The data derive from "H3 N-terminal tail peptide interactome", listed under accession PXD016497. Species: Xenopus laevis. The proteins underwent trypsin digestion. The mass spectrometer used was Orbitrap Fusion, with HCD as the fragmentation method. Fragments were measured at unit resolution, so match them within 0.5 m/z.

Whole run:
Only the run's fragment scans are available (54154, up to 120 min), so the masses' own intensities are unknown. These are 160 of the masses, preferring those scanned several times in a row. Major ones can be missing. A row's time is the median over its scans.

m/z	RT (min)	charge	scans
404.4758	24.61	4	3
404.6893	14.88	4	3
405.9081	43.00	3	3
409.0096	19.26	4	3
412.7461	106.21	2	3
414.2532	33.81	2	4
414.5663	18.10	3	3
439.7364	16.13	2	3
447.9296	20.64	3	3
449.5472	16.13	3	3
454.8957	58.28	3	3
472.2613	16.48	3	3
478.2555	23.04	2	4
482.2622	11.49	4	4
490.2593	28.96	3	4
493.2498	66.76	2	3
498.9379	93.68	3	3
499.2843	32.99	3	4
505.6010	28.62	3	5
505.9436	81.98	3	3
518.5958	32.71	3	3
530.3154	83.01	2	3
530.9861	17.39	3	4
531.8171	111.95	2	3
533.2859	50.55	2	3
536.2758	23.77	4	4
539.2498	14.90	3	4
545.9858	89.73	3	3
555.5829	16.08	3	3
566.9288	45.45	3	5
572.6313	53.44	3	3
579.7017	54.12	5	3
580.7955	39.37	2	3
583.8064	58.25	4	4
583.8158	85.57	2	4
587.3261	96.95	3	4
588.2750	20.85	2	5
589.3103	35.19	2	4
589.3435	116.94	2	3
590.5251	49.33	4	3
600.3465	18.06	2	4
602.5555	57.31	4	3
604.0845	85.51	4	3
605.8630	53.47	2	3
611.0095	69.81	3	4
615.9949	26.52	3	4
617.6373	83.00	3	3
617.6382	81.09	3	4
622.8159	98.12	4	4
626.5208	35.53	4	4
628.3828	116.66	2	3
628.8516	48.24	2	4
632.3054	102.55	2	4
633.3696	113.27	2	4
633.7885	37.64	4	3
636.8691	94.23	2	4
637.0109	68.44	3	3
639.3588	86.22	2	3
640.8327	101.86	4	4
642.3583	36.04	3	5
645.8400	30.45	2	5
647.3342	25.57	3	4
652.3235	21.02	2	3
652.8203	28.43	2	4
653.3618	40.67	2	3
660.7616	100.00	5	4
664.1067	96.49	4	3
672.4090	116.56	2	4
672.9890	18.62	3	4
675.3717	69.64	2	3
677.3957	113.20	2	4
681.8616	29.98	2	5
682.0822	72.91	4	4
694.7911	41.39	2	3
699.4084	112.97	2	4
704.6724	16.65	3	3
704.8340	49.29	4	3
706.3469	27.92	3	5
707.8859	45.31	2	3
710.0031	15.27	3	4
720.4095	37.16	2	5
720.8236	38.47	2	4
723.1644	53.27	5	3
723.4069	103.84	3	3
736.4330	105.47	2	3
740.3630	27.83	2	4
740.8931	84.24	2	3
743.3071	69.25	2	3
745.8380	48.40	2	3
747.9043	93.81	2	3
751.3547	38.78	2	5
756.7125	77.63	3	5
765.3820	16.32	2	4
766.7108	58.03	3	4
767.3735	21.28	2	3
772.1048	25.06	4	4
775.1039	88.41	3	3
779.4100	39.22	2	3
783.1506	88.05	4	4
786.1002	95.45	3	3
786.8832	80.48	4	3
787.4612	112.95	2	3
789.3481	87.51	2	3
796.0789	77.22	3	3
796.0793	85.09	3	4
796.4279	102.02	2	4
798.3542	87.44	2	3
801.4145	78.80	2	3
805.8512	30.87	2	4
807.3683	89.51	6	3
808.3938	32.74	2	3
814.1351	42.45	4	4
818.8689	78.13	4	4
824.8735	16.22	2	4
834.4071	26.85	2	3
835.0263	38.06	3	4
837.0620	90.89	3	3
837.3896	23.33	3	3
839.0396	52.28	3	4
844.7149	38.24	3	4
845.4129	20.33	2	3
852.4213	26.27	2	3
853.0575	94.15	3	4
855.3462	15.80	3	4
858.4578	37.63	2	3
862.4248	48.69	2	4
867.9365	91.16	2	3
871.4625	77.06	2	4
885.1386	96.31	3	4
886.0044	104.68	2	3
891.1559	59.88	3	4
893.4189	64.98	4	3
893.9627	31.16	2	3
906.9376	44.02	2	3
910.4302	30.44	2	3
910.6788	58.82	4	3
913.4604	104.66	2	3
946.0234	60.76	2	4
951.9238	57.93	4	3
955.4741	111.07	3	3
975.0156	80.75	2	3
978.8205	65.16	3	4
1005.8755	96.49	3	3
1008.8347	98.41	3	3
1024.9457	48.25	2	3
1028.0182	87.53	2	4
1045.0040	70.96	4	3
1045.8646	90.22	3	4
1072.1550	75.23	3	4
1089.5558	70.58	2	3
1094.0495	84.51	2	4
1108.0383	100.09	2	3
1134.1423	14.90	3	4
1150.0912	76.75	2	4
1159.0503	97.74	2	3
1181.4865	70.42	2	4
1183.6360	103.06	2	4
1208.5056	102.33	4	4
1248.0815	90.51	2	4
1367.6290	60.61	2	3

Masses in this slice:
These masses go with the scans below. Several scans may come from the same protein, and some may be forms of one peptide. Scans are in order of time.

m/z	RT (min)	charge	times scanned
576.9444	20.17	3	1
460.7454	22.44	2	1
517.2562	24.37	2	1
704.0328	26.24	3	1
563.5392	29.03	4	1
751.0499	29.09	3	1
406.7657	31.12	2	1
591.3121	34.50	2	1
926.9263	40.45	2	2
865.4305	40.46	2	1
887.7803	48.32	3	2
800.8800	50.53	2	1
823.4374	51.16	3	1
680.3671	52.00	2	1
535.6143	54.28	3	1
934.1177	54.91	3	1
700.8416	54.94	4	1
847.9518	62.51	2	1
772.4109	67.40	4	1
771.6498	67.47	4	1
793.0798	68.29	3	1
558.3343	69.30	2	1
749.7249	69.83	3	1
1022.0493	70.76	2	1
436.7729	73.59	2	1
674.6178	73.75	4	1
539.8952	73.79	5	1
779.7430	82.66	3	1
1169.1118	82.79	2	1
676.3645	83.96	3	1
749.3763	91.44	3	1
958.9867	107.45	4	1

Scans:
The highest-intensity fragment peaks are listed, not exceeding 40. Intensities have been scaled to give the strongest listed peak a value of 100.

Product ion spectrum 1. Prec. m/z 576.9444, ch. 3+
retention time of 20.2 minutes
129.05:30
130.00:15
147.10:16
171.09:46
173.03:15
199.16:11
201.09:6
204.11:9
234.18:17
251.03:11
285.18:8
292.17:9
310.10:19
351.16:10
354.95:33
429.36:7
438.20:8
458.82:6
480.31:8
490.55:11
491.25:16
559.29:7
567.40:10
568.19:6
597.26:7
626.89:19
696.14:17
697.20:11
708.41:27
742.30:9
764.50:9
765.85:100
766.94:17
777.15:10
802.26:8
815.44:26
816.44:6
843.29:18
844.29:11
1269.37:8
Labelled peaks:
y1 147.10
y2 234.18
y4 438.20
y5 567.40
y11++ 626.89
y12++ 708.41
y13++ 765.85
y14++ 815.44
b2 199.16
y1-H2O 129.05
a2 171.09
Proposed peptide: VVDYNGERTQEGFSK
Probability correct: 0.99
Source protein: Protein disulfide-isomerase (P4hb, Q7ZTJ5)

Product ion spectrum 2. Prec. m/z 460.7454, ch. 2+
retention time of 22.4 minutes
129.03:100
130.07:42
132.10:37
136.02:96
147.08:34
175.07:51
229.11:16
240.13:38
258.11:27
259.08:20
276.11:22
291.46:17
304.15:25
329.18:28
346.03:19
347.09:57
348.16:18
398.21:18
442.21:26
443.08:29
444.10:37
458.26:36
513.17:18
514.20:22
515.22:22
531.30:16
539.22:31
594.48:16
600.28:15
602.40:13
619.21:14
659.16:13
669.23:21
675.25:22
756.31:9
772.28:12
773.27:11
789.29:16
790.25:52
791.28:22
Labelled peaks:
y1 132.10
b2 276.11
b3 347.09
b4 444.10
b5 531.30
b7 675.25
b8 789.29
y2-NH3 229.11
b2-H2O 258.11
b3-H2O 329.18
b5-H2O 513.17
b5-NH3 514.20
b6-H2O 600.28
b8-NH3 772.28
Proposed peptide: KFAPSSGNL
Probability correct: 0.95
Source protein: Dehydrogenase/reductase (SDR family) member 12 (XELAEV_18013669mg, A0A974DQB8)

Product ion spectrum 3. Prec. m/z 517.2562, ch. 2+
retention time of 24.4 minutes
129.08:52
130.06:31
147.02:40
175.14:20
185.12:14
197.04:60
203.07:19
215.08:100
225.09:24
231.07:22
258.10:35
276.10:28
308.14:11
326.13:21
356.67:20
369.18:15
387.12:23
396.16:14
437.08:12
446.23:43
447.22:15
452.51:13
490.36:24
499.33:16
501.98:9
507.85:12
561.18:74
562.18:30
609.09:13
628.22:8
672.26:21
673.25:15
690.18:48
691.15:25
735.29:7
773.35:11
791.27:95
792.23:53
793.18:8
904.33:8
Labelled peaks:
y1 147.02
y2 276.10
y4 446.23
y5 561.18
y6 690.18
y7 791.27
y7++ 396.16
y8 904.33
y1-H2O 129.08
y2-H2O 258.10
y6-H2O 672.26
y7-H2O 773.35
y7-H2O++ 387.12
b2-H2O 225.09
b3-H2O 326.13
a2 215.08
y4 iso1 447.22
y5 iso1 562.18
y6 iso1 691.15
y7 iso1 792.23
Proposed peptide: ELTEDGLEK
Probability correct: 0.99
Source protein: Dehydrogenase/reductase (SDR family) member 12 (XELAEV_18013669mg, A0A974DQB8)

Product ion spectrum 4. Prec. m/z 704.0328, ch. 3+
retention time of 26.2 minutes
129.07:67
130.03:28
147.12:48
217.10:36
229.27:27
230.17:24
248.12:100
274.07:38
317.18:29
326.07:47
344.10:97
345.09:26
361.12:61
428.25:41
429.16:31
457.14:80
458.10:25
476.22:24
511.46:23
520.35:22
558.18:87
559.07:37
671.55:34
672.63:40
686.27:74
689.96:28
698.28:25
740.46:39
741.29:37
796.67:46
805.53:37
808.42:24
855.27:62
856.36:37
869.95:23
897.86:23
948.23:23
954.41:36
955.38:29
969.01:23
Labelled peaks:
y1 147.12
y3 317.18
y9 954.41
y15++ 805.53
y16++ 869.95
b2 217.10
b3 274.07
b17++ 897.86
y1-H2O 129.07
b10-H2O++ 520.35
b8++ or y8++ 428.25
y8 or b8 855.27
prec-H2O+++ 698.28
Proposed peptide: TDGVKEPQTTVVHNATDGIK
Probability correct: 0.90
Source protein: calcium/calmodulin-dependent protein kinase (Q9DFZ9)

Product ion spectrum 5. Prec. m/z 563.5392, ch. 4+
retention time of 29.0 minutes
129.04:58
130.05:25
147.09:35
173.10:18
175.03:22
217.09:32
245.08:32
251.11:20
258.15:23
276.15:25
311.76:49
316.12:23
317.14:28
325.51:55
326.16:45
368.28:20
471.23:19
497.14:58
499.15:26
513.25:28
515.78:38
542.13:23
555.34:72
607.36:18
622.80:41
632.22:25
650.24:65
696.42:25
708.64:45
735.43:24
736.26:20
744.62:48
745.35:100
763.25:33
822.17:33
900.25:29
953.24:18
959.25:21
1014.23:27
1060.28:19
Labelled peaks:
y1 147.09
y2 276.15
y7++ 368.28
y8 822.17
y9 959.25
y10 1060.28
y12++ 622.80
y13++ 696.42
y14++ 744.62
y14+++ 497.14
y20+++ 708.64
b5 513.25
b6 650.24
b7 763.25
y1-H2O 129.04
y2-H2O 258.15
b6-H2O 632.22
y7 or a7 735.43
Proposed peptide: KPVSTHLPFALTHSSAGDEEK
Probability correct: 0.99
Source protein: Dehydrogenase/reductase (SDR family) member 12 (XELAEV_18013669mg, A0A974DQB8)

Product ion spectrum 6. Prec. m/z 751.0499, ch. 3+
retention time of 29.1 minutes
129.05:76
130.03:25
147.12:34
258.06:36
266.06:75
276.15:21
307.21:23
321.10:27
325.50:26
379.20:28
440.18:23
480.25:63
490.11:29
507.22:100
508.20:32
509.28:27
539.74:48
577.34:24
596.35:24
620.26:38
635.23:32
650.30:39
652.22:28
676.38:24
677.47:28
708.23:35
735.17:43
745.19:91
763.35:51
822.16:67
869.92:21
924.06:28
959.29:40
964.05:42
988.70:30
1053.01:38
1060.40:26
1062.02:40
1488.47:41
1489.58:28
The same neutral mass as scan 5, at another charge and at about the same time. The peaks in common include scan 5's b6, b7, y1, y2, y8, y9, y10 and y20+++.
Labelled peaks:
y1 147.12
y2 276.15
y5 577.34
y7 735.17
y8 822.16
y9 959.29
y9++ 480.25
y10 1060.40
y14 1488.47
y16++ 869.92
y18++ 964.05
y20++ 1062.02
y20+++ 708.23
b6 650.30
b6++ 325.50
b7 763.35
b10++ 539.74
b11++ 596.35
b18++ 924.06
b19++ 988.70
b20++ 1053.01
y1-H2O 129.05
y2-H2O 258.06
b3-H2O 307.21
y14 iso1 1489.58
Proposed peptide: KPVSTHLPFALTHSSAGDEEK
Probability correct: 0.99
Source protein: Dehydrogenase/reductase (SDR family) member 12 (XELAEV_18013669mg, A0A974DQB8)

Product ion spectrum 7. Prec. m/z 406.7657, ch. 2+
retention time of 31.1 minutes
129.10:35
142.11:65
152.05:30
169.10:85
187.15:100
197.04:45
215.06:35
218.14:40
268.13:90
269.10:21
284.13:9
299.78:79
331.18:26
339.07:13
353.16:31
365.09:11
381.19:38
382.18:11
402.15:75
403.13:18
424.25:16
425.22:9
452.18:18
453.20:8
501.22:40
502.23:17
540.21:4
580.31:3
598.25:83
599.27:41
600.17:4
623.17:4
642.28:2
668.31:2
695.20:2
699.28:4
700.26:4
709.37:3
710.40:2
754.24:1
Labelled peaks:
y2 218.14
y3 331.18
y4 402.15
y5 501.22
y6 598.25
y6++ 299.78
y7 699.28
b2 215.06
y1-H2O 129.10
y6-H2O 580.31
b2-H2O 197.04
a2 187.15
a3 284.13
y4 iso1 403.13
y5 iso1 502.23
y6 iso1 599.27
Proposed peptide: LTPVALAK
Probability correct: 0.99
Source protein: Dynactin subunit 2-A (dctn2-a, Q66J30) (or a close relative)

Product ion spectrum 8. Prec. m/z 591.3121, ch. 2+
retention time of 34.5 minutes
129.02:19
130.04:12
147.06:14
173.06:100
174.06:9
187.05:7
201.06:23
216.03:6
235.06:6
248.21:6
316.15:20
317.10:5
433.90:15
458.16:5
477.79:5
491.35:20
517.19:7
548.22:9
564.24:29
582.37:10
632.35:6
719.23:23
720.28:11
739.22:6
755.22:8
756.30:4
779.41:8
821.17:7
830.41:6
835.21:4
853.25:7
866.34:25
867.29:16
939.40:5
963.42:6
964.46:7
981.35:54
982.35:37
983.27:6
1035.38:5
Labelled peaks:
y1 147.06
y2 248.21
y4 517.19
y5 632.35
y6 719.23
y7 866.34
y7++ 433.90
y8 981.35
y8++ 491.35
y9++ 548.22
b2 201.06
b3 316.15
b7 821.17
b9 1035.38
y1-H2O 129.02
y8-H2O 963.42
y8-NH3 964.46
a2 173.06
prec-H2O++ 582.37
y6 iso1 720.28
y7 iso1 867.29
y8 iso1 982.35
Proposed peptide: SLDFSDRITK
Probability correct: 0.99
Source protein: Dynactin subunit 2-A (dctn2-a, Q66J30)

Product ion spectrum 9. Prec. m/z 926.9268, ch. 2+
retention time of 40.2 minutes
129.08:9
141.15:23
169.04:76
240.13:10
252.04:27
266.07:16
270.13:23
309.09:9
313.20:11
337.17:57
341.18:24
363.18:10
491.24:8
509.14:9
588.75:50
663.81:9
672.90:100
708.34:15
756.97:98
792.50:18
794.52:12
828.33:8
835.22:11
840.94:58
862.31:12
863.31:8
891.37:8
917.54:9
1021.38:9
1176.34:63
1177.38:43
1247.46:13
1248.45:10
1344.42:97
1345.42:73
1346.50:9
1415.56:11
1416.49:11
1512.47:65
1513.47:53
Labelled peaks:
y3 363.18
y7 835.22
y10 1176.34
y10++ 588.75
y11 1247.46
y12 1344.42
y12++ 672.90
y13 1415.56
y13++ 708.34
y14 1512.47
y14++ 756.97
y15++ 792.50
y16++ 840.94
y17++ 891.37
b3 270.13
b4 341.18
b6 509.14
y1-H2O 129.08
y12-H2O++ 663.81
b3-H2O 252.04
b6-H2O 491.24
a4 313.20
prec-H2O++ 917.54
y10 iso1 1177.38
y11 iso1 1248.45
y12 iso1 1345.42
y13 iso1 1416.49
y14 iso1 1513.47
Proposed peptide: ATPAPAPAPEDDLDESEK
Probability correct: 0.99
Source protein: Elongation factor 1-gamma-B (eef1g-b, Q91375)

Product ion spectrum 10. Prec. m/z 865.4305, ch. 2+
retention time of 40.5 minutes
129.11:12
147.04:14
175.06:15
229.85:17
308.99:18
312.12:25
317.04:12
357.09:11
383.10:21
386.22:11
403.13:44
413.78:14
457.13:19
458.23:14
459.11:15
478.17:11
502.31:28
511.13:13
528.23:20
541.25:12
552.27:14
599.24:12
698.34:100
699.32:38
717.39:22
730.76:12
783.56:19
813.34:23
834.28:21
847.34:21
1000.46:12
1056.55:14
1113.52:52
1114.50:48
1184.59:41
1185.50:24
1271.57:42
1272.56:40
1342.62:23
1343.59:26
Labelled peaks:
y1 147.04
y4 403.13
y5 502.31
y7 698.34
y8 813.34
y11 1056.55
y12 1113.52
y13 1184.59
y14 1271.57
y15 1342.62
b4 317.04
b6 459.11
y1-H2O 129.11
y4-NH3 386.22
b7-H2O 528.23
b8-H2O 599.24
y7 iso1 699.32
y13 iso1 1185.50
y14 iso1 1272.56
Proposed peptide: GMGAAASAGGSVDPVVGQAK
Probability correct: 0.99
Source protein: Nonsense-mediated mRNA decay factor SMG9 (smg9, Q05AW9)

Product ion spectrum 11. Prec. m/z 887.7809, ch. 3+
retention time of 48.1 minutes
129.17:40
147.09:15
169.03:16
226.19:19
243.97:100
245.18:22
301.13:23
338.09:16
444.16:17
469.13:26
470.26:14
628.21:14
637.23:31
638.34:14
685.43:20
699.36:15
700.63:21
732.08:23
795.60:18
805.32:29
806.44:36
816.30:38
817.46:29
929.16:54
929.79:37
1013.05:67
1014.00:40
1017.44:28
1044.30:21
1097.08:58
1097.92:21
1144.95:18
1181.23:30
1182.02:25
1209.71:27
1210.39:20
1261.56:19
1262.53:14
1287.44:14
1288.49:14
Labelled peaks:
y1 147.09
y2 243.97
y4 444.16
y6 628.21
y7 699.36
y12 1287.44
y13++ 700.63
y15++ 816.30
y17++ 929.16
y19++ 1013.05
y21++ 1097.08
y23++ 1181.23
b3 301.13
b5 469.13
b7 637.23
b9 805.32
b13 1261.56
b20++ 1017.44
b23++ 1144.95
b24++ 1209.71
b5-H2O++ or y2-H2O 226.19
b7 iso1 638.34
b13 iso1 1262.53
y12 iso1 1288.49
Proposed peptide: KATPAPAPAPEDDLDESEKALAAEPK
Probability correct: 0.90
Alternatives: KAAPTPAPAPEDDLDESEKALAAEPK, 0.05
Source protein: Elongation factor 1-gamma-B (eef1g-b, Q91375)

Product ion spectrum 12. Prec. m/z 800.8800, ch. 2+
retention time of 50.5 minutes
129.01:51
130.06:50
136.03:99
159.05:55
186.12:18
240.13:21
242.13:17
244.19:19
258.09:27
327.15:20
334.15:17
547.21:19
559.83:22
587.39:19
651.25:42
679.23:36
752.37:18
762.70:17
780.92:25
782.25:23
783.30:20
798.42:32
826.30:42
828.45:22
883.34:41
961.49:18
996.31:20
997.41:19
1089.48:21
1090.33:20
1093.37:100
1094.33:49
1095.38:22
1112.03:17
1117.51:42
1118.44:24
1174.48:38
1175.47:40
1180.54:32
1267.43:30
Labelled peaks:
y6 651.25
y7 782.25
y8 883.34
y9 996.31
y10 1093.37
y11 1180.54
y12 1267.43
b3 334.15
y1-H2O 129.01
y5-NH3 or y10++ 547.21
Imm-Y 136.03
y10 iso1 1094.33
Proposed peptide: IGYSSPLTMSDQSSK
Probability correct: 0.99
Source protein: long-chain-fatty-acid--CoA ligase (acsl4.L, A0A8J0TGS4)

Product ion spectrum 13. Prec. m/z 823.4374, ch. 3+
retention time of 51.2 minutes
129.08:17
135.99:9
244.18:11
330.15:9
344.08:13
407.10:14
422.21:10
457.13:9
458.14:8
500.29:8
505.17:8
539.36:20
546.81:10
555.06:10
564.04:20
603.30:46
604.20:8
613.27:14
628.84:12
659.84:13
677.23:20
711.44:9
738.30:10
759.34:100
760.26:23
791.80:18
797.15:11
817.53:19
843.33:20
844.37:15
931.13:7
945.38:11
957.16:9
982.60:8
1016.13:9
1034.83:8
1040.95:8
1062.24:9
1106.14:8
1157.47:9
Labelled peaks: nothing assigned
Proposed peptide: unidentified

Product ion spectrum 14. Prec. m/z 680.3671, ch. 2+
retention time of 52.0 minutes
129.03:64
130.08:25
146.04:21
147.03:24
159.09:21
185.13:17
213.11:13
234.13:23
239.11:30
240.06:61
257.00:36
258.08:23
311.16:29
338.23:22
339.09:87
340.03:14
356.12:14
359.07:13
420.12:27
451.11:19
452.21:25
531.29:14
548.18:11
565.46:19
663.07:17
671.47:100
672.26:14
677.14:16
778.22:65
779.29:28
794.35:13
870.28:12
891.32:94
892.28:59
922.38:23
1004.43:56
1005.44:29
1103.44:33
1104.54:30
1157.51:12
Labelled peaks:
y1 147.03
y2 234.13
y3 420.12
y4 548.18
y5 677.14
y6 778.22
y7 891.32
y8 1004.43
y9 1103.44
b2 257.00
b3 356.12
y1-H2O 129.03
b2-H2O 239.11
b2-NH3 240.06
b3-H2O 338.23
b4-H2O 451.11
b4-NH3 452.21
b7-H2O 794.35
b8-H2O 922.38
b3-NH3 or y5++ 339.09
prec-H2O++ 671.47
Imm-W 159.09
y6 iso1 779.29
y7 iso1 892.28
y8 iso1 1005.44
Proposed peptide: QQVILTEQWSK
Probability correct: 0.99
Source protein: Dehydrogenase/reductase (SDR family) member 12 (XELAEV_18013669mg, A0A974DQB8)

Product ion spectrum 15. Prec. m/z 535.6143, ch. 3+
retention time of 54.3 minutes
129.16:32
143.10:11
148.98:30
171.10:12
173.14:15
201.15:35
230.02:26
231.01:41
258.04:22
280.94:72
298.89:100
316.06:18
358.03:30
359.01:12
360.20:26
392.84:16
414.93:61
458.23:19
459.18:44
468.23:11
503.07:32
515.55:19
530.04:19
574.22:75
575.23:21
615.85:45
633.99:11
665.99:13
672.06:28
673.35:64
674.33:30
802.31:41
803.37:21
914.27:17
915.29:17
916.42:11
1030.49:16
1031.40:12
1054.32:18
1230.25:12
Labelled peaks:
y3 360.20
y4 459.18
y4++ 230.02
y5 574.22
y6 673.35
y7 802.31
y8++ 458.23
y9 1030.49
y11++ 615.85
y7-H2O++ 392.84
b2-H2O 258.04
y6 iso1 674.33
Proposed peptide: QFVAEDLEVDVKGR
Probability correct: 0.99
Source protein: Dehydrogenase/reductase (SDR family) member 12 (XELAEV_18013669mg, A0A974DQB8)

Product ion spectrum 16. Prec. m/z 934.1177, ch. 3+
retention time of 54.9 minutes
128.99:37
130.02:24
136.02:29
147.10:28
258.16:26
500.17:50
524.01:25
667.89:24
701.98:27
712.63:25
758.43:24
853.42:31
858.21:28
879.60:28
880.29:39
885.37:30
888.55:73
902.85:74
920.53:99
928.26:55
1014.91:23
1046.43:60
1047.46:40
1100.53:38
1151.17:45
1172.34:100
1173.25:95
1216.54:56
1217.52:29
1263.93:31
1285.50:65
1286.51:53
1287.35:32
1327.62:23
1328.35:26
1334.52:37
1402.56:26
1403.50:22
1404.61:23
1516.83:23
Labelled peaks:
y1 147.10
y4 500.17
y7 858.21
y9 1046.43
y9++ 524.01
y11 1216.54
y13 1402.56
y13++ 701.98
y14++ 758.43
y16++ 879.60
b2 258.16
b8 880.29
b10 1172.34
b11 1285.50
b20++ 1100.53
b21++ 1151.17
b23++ 1263.93
b24+++ 885.37
a1 or y1-H2O 128.99
b24++ or y12-H2O 1327.62
prec-H2O+++ 928.26
Imm-Y 136.02
y9 iso1 1047.46
y11 iso1 1217.52
b11 iso1 1286.51
y13 iso1 1403.50
Proposed peptide: RTGYESGEYEILGEGIGMKETPQQK
Probability correct: 0.99
Source protein: Dynactin subunit 2-A (dctn2-a, Q66J30)

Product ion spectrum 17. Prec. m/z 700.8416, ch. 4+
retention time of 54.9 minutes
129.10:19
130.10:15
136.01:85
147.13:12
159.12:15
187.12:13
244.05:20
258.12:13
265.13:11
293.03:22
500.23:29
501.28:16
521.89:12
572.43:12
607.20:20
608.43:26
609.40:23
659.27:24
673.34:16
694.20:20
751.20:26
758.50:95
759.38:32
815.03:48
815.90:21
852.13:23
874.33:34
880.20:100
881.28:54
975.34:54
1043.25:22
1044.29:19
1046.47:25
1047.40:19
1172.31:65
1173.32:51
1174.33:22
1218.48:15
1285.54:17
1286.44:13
Same neutral mass as scan 16, at another charge and at about the same time. The peaks in common include scan 16's b2, b8, b10, b11, y1, y4, y9 and y14++.
Labelled peaks:
y1 147.13
y4 500.23
y9 1046.47
y12++ 673.34
y14++ 758.50
y15++ 815.03
b2 258.12
b5 607.20
b6 694.20
b7 751.20
b8 880.20
b9 1043.25
b10 1172.31
b11 1285.54
Imm-Y 136.01
b8 iso1 881.28
y9 iso1 1047.40
b10 iso1 1173.32
b11 iso1 1286.44
Proposed peptide: RTGYESGEYEILGEGIGMKETPQQK
Probability correct: 0.99
Source protein: Dynactin subunit 2-A (dctn2-a, Q66J30)

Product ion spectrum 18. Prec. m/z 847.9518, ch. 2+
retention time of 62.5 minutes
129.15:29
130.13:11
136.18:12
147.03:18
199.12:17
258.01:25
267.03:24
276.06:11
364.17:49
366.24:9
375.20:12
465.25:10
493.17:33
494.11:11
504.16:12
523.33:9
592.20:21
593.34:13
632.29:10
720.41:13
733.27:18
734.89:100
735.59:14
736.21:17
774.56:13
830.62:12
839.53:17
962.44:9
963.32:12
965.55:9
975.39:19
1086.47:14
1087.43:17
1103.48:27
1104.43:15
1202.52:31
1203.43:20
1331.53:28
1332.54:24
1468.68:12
Labelled peaks:
y1 147.03
y2 276.06
y3 375.20
y4 504.16
y5 632.29
y6 733.27
y8 975.39
y9 1103.48
y10 1202.52
y11 1331.53
y12 1468.68
y12++ 734.89
b3 364.17
b4 493.17
b5 592.20
b6 720.41
b8 962.44
y2-H2O 258.01
y9-NH3 1086.47
a2 199.12
a4 465.25
b4 iso1 494.11
y9 iso1 1104.43
y10 iso1 1203.43
y11 iso1 1332.54
Proposed peptide: LLHEVQELTQEVEK
Probability correct: 0.99
Source protein: Dynactin subunit 2-A (dctn2-a, Q66J30) (or a close relative)

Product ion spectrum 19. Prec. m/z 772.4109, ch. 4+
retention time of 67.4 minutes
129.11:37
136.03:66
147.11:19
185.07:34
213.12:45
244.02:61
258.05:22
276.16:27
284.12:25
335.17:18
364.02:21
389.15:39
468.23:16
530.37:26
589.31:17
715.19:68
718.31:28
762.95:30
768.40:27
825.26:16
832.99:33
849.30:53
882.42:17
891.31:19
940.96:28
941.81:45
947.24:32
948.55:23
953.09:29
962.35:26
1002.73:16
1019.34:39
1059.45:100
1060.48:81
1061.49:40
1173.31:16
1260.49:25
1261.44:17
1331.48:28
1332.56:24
Labelled peaks:
y1 147.11
y2 276.16
y7 762.95
y8 891.31
y14++ 768.40
y15++ 832.99
y16++ 882.42
y17++ 947.24
b3 364.02
b7 849.30
b8 962.35
y1-H2O 129.11
y2-H2O 258.05
y25+++ or b16++ 953.09
b22-NH3++ or b22-H2O++ 1260.49
b24-H2O++ or b24-NH3++ 1331.48
Proposed peptide: LLHEVQELTQEVEKTQSTVKESAAEEK as its M+3 isotope
Probability correct: 0.90
Source protein: Dynactin subunit 2-A (dctn2-a, Q66J30)

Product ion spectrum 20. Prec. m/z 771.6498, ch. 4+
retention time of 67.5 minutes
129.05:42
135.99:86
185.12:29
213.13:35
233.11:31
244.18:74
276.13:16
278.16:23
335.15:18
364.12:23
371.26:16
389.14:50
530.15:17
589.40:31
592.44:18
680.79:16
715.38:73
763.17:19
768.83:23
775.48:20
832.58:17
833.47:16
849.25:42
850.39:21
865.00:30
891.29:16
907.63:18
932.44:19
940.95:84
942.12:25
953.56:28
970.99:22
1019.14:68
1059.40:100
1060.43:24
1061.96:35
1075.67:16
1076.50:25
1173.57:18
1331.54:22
Compared with scan 18, the neutral mass is about 1388.68 Da heavier. Recurring here: scan 18's b3, b5 and y2.
Labelled peaks:
y2 276.13
y7 763.17
y8 891.29
y19++ 1061.96
y24+++ 907.63
b3 364.12
b5 592.44
b7 849.25
b16++ 953.56
y1-H2O 129.05
y5-NH3 530.15
b10-H2O or y21-H2O++ 1173.57
b24-H2O++ or b24-NH3++ 1331.54
b7 iso1 850.39
Proposed peptide: LLHEVQELTQEVEKTQSTVKESAAEEK
Probability correct: 0.90
Source protein: Dynactin subunit 2-A (dctn2-a, Q66J30)

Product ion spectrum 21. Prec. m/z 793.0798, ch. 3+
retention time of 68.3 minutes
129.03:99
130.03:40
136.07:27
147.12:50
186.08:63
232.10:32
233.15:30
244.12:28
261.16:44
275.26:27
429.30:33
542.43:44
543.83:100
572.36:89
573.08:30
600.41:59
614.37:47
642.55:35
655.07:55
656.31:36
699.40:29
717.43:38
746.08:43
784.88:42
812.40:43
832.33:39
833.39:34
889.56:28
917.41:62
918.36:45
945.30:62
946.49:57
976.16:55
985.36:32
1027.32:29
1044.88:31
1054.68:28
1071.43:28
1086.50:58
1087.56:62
Labelled peaks:
y1 147.12
y2 244.12
y6 642.55
y13++ 717.43
b6 614.37
b11++ 572.36
y1-H2O 129.03
Proposed peptide: EGKTVVETVSLSVEM(ox)EPTTVPK as its M+1 isotope
Probability correct: 0.80

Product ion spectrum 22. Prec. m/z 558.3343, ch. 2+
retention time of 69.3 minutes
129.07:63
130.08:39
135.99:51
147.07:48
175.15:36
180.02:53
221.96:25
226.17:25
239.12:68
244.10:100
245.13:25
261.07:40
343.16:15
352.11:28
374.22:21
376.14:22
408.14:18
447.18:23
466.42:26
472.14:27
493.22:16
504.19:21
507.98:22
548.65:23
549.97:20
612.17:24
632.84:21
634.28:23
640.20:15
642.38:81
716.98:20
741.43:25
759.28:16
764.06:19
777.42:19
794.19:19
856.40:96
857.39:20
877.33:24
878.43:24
Labelled peaks:
y1 147.07
y2 244.10
y4 504.19
y7 877.33
y8++ 507.98
b2 239.12
b3 352.11
b5 612.17
b6 759.28
y1-H2O 129.07
y2-H2O 226.17
y5-NH3 634.28
b4-H2O 447.18
b6-H2O 741.43
Proposed peptide: THILFFLPK
Probability correct: 0.99
Source protein: Protein disulfide-isomerase (P4hb, Q7ZTJ5)

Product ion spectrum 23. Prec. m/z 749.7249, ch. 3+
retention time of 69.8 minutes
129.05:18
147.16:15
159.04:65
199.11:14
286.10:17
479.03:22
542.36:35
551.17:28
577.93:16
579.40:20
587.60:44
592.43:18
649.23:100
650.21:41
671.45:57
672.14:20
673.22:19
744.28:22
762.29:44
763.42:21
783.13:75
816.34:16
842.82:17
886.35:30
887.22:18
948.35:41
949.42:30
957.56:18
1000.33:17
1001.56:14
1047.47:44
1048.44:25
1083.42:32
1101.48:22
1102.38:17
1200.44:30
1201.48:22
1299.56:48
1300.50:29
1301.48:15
Labelled peaks:
y1 147.16
y5 479.03
y7 649.23
y8 762.29
y9 948.35
y10 1047.47
b9 1000.33
b10 1101.48
b10++ 551.17
b11 1200.44
b12 1299.56
y1-H2O 129.05
b10-H2O 1083.42
b10-H2O++ 542.36
Imm-W 159.04
y8 iso1 763.42
y9 iso1 949.42
y10 iso1 1048.44
b10 iso1 1102.38
b11 iso1 1201.48
b12 iso1 1300.50
Proposed peptide: LRTEEQGADTVVWLGISSSAK
Probability correct: 0.90
Source protein: Dehydrogenase/reductase (SDR family) member 12 (XELAEV_18013669mg, A0A974DQB8)

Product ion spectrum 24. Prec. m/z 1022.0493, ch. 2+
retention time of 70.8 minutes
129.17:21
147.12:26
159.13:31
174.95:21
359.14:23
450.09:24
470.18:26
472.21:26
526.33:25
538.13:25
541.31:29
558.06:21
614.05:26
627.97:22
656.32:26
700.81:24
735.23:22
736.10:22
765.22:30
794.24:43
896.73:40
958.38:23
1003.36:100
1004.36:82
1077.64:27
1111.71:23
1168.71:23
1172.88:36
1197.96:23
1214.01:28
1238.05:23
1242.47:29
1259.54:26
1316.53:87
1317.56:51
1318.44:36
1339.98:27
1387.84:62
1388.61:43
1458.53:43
Labelled peaks:
y1 147.12
y4 450.09
y9 1003.36
y11 1259.54
y12 1316.53
y13 1387.84
y14 1458.53
b4 472.21
b6 656.32
y1-H2O 129.17
y11-NH3 1242.47
Imm-W 159.13
y12 iso1 1317.56
Proposed peptide: LAWTLAAGQQPLQQSTTTK
Probability correct: 0.90
Source protein: Gamma-tubulin complex component (XELAEV_18013061mg, A0A974HZ10)

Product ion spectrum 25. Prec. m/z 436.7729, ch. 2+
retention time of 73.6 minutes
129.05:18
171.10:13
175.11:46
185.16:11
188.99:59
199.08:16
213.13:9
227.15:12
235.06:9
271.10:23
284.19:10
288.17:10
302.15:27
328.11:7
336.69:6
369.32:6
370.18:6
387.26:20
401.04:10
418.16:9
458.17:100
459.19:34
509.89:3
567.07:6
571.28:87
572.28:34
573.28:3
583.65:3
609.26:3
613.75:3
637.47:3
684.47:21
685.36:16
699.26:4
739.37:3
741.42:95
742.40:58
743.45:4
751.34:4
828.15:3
Labelled peaks:
y1 175.11
y2 288.17
y3 387.26
y4 458.17
y5 571.28
y6 684.47
y7 741.42
b2 188.99
b3 302.15
y2-NH3 271.10
y3-H2O 369.32
y3-NH3 370.18
b2-H2O 171.10
b3-H2O 284.19
y4 iso1 459.19
y5 iso1 572.28
y7 iso1 742.40
Proposed peptide: MGLLAVLR
Probability correct: 0.99
Source protein: Phosphoacetylglucosamine mutase (pgm3.L, A0A8J0VDC1)

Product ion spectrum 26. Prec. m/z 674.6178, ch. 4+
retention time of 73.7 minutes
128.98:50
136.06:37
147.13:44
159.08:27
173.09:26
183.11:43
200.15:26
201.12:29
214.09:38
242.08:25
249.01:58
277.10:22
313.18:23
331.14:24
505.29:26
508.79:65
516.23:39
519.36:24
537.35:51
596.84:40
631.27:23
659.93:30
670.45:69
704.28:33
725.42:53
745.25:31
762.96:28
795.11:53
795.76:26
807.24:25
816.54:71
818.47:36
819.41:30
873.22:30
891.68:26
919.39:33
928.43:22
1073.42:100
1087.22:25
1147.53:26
Labelled peaks:
y1 147.13
y3 331.14
y18++ 1087.22
y18+++ 725.42
y20+++ 795.11
b2 242.08
b3 313.18
y1-H2O 128.98
y2-H2O 200.15
y2-NH3 201.12
b5-H2O 505.29
a2 214.09
y19+++ or b13-H2O++ 762.96
prec-H2O++++ 670.45
Imm-Y 136.06
Imm-W 159.08
Proposed peptide: QLAPIWDQLGEKYKDHESIIIAK
Probability correct: 0.90
Source protein: Protein disulfide-isomerase (P4hb, Q7ZTJ5)

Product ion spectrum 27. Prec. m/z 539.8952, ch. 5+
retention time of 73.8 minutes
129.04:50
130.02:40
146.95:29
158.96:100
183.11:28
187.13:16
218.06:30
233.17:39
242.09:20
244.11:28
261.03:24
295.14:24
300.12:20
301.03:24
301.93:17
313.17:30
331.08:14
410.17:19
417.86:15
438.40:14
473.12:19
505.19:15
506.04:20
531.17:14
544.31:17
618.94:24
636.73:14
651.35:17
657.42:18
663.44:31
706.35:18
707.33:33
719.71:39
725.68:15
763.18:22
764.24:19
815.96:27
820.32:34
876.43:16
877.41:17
Same neutral mass as scan 26, at another charge and at about the same time. Shared peaks include scan 26's b2, b3, y1 and y3.
Labelled peaks:
y1 146.95
y2 218.06
y3 331.08
y14++ 815.96
y14+++ 544.31
b2 242.09
b3 313.17
b4 410.17
y1-H2O 129.04
b3-H2O 295.14
b5-H2O 505.19
Imm-W 158.96
Proposed peptide: QLAPIWDQLGEKYKDHESIIIAK
Probability correct: 0.90
Source protein: Protein disulfide-isomerase (P4hb, Q7ZTJ5)

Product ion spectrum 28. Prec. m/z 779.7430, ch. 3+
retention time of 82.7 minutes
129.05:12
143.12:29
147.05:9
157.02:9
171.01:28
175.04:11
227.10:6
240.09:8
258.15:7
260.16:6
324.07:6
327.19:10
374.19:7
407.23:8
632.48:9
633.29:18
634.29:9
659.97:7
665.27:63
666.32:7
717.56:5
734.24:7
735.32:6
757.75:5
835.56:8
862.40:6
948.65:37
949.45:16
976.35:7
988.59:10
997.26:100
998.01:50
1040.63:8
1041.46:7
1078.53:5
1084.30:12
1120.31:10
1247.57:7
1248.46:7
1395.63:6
Labelled peaks:
y1 147.05
y2 260.16
y3 407.23
y5 633.29
y6 734.24
y7 862.40
y8 976.35
y11 1247.57
y14++ 835.56
y16++ 948.65
y17++ 997.26
y17+++ 665.27
y18++ 1040.63
y19++ 1084.30
b2 171.01
b3 258.15
y1-H2O 129.05
b3-H2O 240.09
b4-H2O 327.19
a2 143.12
y5 iso1 634.29
Proposed peptide: VASSPPEFQFGLTNKTPEFLK
Probability correct: 0.99
Source protein: Elongation factor 1-gamma-B (eef1g-b, Q91375)

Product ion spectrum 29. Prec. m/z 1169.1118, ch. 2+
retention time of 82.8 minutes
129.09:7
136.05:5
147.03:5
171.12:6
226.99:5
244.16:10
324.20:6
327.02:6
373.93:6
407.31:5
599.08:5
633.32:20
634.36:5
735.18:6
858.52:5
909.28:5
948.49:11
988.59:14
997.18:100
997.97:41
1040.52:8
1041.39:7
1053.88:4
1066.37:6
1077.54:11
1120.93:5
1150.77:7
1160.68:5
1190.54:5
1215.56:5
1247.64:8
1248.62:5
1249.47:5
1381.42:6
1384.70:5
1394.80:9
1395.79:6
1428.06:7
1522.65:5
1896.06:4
Same neutral mass as scan 28, at another charge and at about the same time. The peaks in common include that scan's b2, y1, y3, y5, y11, y16++, y17++ and y18++.
Labelled peaks:
y1 147.03
y3 407.31
y5 633.32
y9 1077.54
y10 1190.54
y11 1247.64
y12 1394.80
y13 1522.65
y16 1896.06
y16++ 948.49
y17++ 997.18
y18++ 1040.52
b2 171.12
y1-H2O 129.09
b4-H2O 327.02
y5 iso1 634.36
y11 iso1 1248.62
y12 iso1 1395.79
Proposed peptide: VASSPPEFQFGLTNKTPEFLK
Probability correct: 0.99
Source protein: Elongation factor 1-gamma-B (eef1g-b, Q91375)

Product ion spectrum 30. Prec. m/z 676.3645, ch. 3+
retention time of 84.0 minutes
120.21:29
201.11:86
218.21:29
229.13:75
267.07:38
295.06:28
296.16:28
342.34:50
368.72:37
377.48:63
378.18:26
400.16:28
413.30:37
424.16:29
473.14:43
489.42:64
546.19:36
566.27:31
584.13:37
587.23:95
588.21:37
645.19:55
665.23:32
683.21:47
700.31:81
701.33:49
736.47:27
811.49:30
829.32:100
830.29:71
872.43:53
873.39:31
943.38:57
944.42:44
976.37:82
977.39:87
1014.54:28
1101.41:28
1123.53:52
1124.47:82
Labelled peaks:
y2 218.21
y5 546.19
y6 645.19
y8 872.43
y9 943.38
y10 1014.54
y11 1101.41
b6 584.13
b7 683.21
y4-NH3 400.16
y17-H2O++ 811.49
b7-H2O 665.23
y8 iso1 873.39
Proposed peptide: QTSAPVVAATSAANLVEQAAK
Probability correct: 0.90
Source protein: calcium/calmodulin-dependent protein kinase (Q9DFZ9)

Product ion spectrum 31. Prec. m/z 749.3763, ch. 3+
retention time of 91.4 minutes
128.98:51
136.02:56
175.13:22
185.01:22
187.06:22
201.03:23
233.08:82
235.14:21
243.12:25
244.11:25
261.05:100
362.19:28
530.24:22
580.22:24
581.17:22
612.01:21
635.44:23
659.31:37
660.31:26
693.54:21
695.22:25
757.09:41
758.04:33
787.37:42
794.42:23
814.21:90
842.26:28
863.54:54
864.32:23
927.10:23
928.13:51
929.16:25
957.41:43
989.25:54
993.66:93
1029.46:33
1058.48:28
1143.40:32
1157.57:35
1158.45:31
Labelled peaks:
y1 175.13
y4 530.24
y5 659.31
y6 787.37
y8 1029.46
y9 1157.57
y12++ 757.09
y13++ 814.21
y14++ 863.54
y15++ 928.13
y16++ 993.66
y17++ 1058.48
b2 261.05
b13++ 794.42
b2-H2O 243.12
a2 233.08
y9 iso1 1158.45
Proposed peptide: MEMEVLENLQELKELNQR
Probability correct: 0.99
Source protein: Splicing factor YJU2 (yju2.L, A0A1L8G899)

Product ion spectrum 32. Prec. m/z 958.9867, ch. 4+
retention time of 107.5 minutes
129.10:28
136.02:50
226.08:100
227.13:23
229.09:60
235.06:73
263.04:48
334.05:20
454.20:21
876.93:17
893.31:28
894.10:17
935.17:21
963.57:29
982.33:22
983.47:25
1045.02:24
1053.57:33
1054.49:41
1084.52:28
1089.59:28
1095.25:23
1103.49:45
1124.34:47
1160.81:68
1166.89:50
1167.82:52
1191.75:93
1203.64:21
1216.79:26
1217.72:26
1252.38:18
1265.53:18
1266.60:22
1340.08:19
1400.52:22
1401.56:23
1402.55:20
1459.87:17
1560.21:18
Labelled peaks:
y2 229.09
y4 454.20
y10 982.33
y11 1053.57
y12 1166.89
y32+++ 1124.34
b2 263.04
b3 334.05
b16++ 893.31
b22++ 1191.75
b23++ 1265.53
b10-H2O 1103.49
a2 235.06
b31+++ or y21-H2O++ 1084.52
Imm-Y 136.02
Proposed peptide: VYAEADTQENADRLAHEVSLAVFHIAGGVGEEPKPL
Probability correct: 0.90
Source protein: Phosphoacetylglucosamine mutase (pgm3.L, A0A8J0VDC1)

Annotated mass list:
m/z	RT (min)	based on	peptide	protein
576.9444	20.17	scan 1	VVDYNGERTQEGFSK	P4hb
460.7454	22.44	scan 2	KFAPSSGNL	Dehydrogenase/reductase (SDR family) member 12 (A0A974DQB8)
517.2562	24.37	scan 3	ELTEDGLEK	Dehydrogenase/reductase (SDR family) member 12 (A0A974DQB8)
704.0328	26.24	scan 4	TDGVKEPQTTVVHNATDGIK	calcium/calmodulin-dependent protein kinase (Q9DFZ9)
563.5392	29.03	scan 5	KPVSTHLPFALTHSSAGDEEK	Dehydrogenase/reductase (SDR family) member 12 (A0A974DQB8)
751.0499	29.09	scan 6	KPVSTHLPFALTHSSAGDEEK	Dehydrogenase/reductase (SDR family) member 12 (A0A974DQB8)
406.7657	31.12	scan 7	LTPVALAK	dctn2-a (or a close relative)
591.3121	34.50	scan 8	SLDFSDRITK	dctn2-a
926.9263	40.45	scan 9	ATPAPAPAPEDDLDESEK	eef1g-b
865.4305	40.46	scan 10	GMGAAASAGGSVDPVVGQAK	smg9
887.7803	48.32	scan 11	KATPAPAPAPEDDLDESEKALAAEPK	eef1g-b
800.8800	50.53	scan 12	IGYSSPLTMSDQSSK	acsl4.L
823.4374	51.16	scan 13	unknown	-
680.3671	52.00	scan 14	QQVILTEQWSK	Dehydrogenase/reductase (SDR family) member 12 (A0A974DQB8)
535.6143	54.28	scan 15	QFVAEDLEVDVKGR	Dehydrogenase/reductase (SDR family) member 12 (A0A974DQB8)
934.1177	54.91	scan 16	RTGYESGEYEILGEGIGMKETPQQK	dctn2-a
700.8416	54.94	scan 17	RTGYESGEYEILGEGIGMKETPQQK	dctn2-a
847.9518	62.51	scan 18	LLHEVQELTQEVEK	dctn2-a (or a close relative)
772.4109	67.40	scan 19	LLHEVQELTQEVEKTQSTVKESAAEEK as its M+3 isotope	dctn2-a
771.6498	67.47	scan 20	LLHEVQELTQEVEKTQSTVKESAAEEK	dctn2-a
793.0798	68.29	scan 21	EGKTVVETVSLSVEM(ox)EPTTVPK as its M+1 isotope (uncertain)	-
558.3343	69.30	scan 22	THILFFLPK	P4hb
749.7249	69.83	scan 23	LRTEEQGADTVVWLGISSSAK	Dehydrogenase/reductase (SDR family) member 12 (A0A974DQB8)
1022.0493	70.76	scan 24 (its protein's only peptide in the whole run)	LAWTLAAGQQPLQQSTTTK	Gamma-tubulin complex component (A0A974HZ10) (rests on one peptide)
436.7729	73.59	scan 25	MGLLAVLR	pgm3.L
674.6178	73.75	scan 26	QLAPIWDQLGEKYKDHESIIIAK	P4hb
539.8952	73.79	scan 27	QLAPIWDQLGEKYKDHESIIIAK	P4hb
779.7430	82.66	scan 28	VASSPPEFQFGLTNKTPEFLK	eef1g-b
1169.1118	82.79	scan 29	VASSPPEFQFGLTNKTPEFLK	eef1g-b
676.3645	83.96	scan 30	QTSAPVVAATSAANLVEQAAK	calcium/calmodulin-dependent protein kinase (Q9DFZ9)
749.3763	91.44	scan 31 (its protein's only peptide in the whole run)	MEMEVLENLQELKELNQR	yju2.L (rests on one peptide)
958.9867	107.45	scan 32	VYAEADTQENADRLAHEVSLAVFHIAGGVGEEPKPL	pgm3.L

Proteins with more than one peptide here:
- Scans 1, 22, 26 and 27: 3 peptides of Protein disulfide-isomerase (P4hb, Q7ZTJ5). These scans cover residues 266-274, 413-435 and 465-479 of its 517 residues.
- Scans 2, 3, 5, 6, 14, 15 and 23: 6 peptides of Dehydrogenase/reductase (SDR family) member 12 (XELAEV_18013669mg, A0A974DQB8). These scans cover residues 28-41, 134-142, 207-217, 252-272, 284-304 and 315-323 of its 323 residues.
- Scans 4 and 30: 2 peptides of calcium/calmodulin-dependent protein kinase (Q9DFZ9). These scans cover residues 344-364 and 371-390 of its 620 residues.
- Scans 7, 8, 16, 17, 18, 19 and 20: 5 peptides of Dynactin subunit 2-A (dctn2-a, Q66J30). These scans cover residues 66-75, 78-102 and 106-140 of its 403 residues. 2 of the peptides could also come from a close relative.
- Scans 9, 11, 28 and 29: 3 peptides of Elongation factor 1-gamma-B (eef1g-b, Q91375). These scans cover residues 31-51 and 250-275 of its 437 residues.
- Scans 25 and 32: 2 peptides of Phosphoacetylglucosamine mutase (pgm3.L, A0A8J0VDC1). These scans cover residues 53-60 and 518-553 of its 553 residues.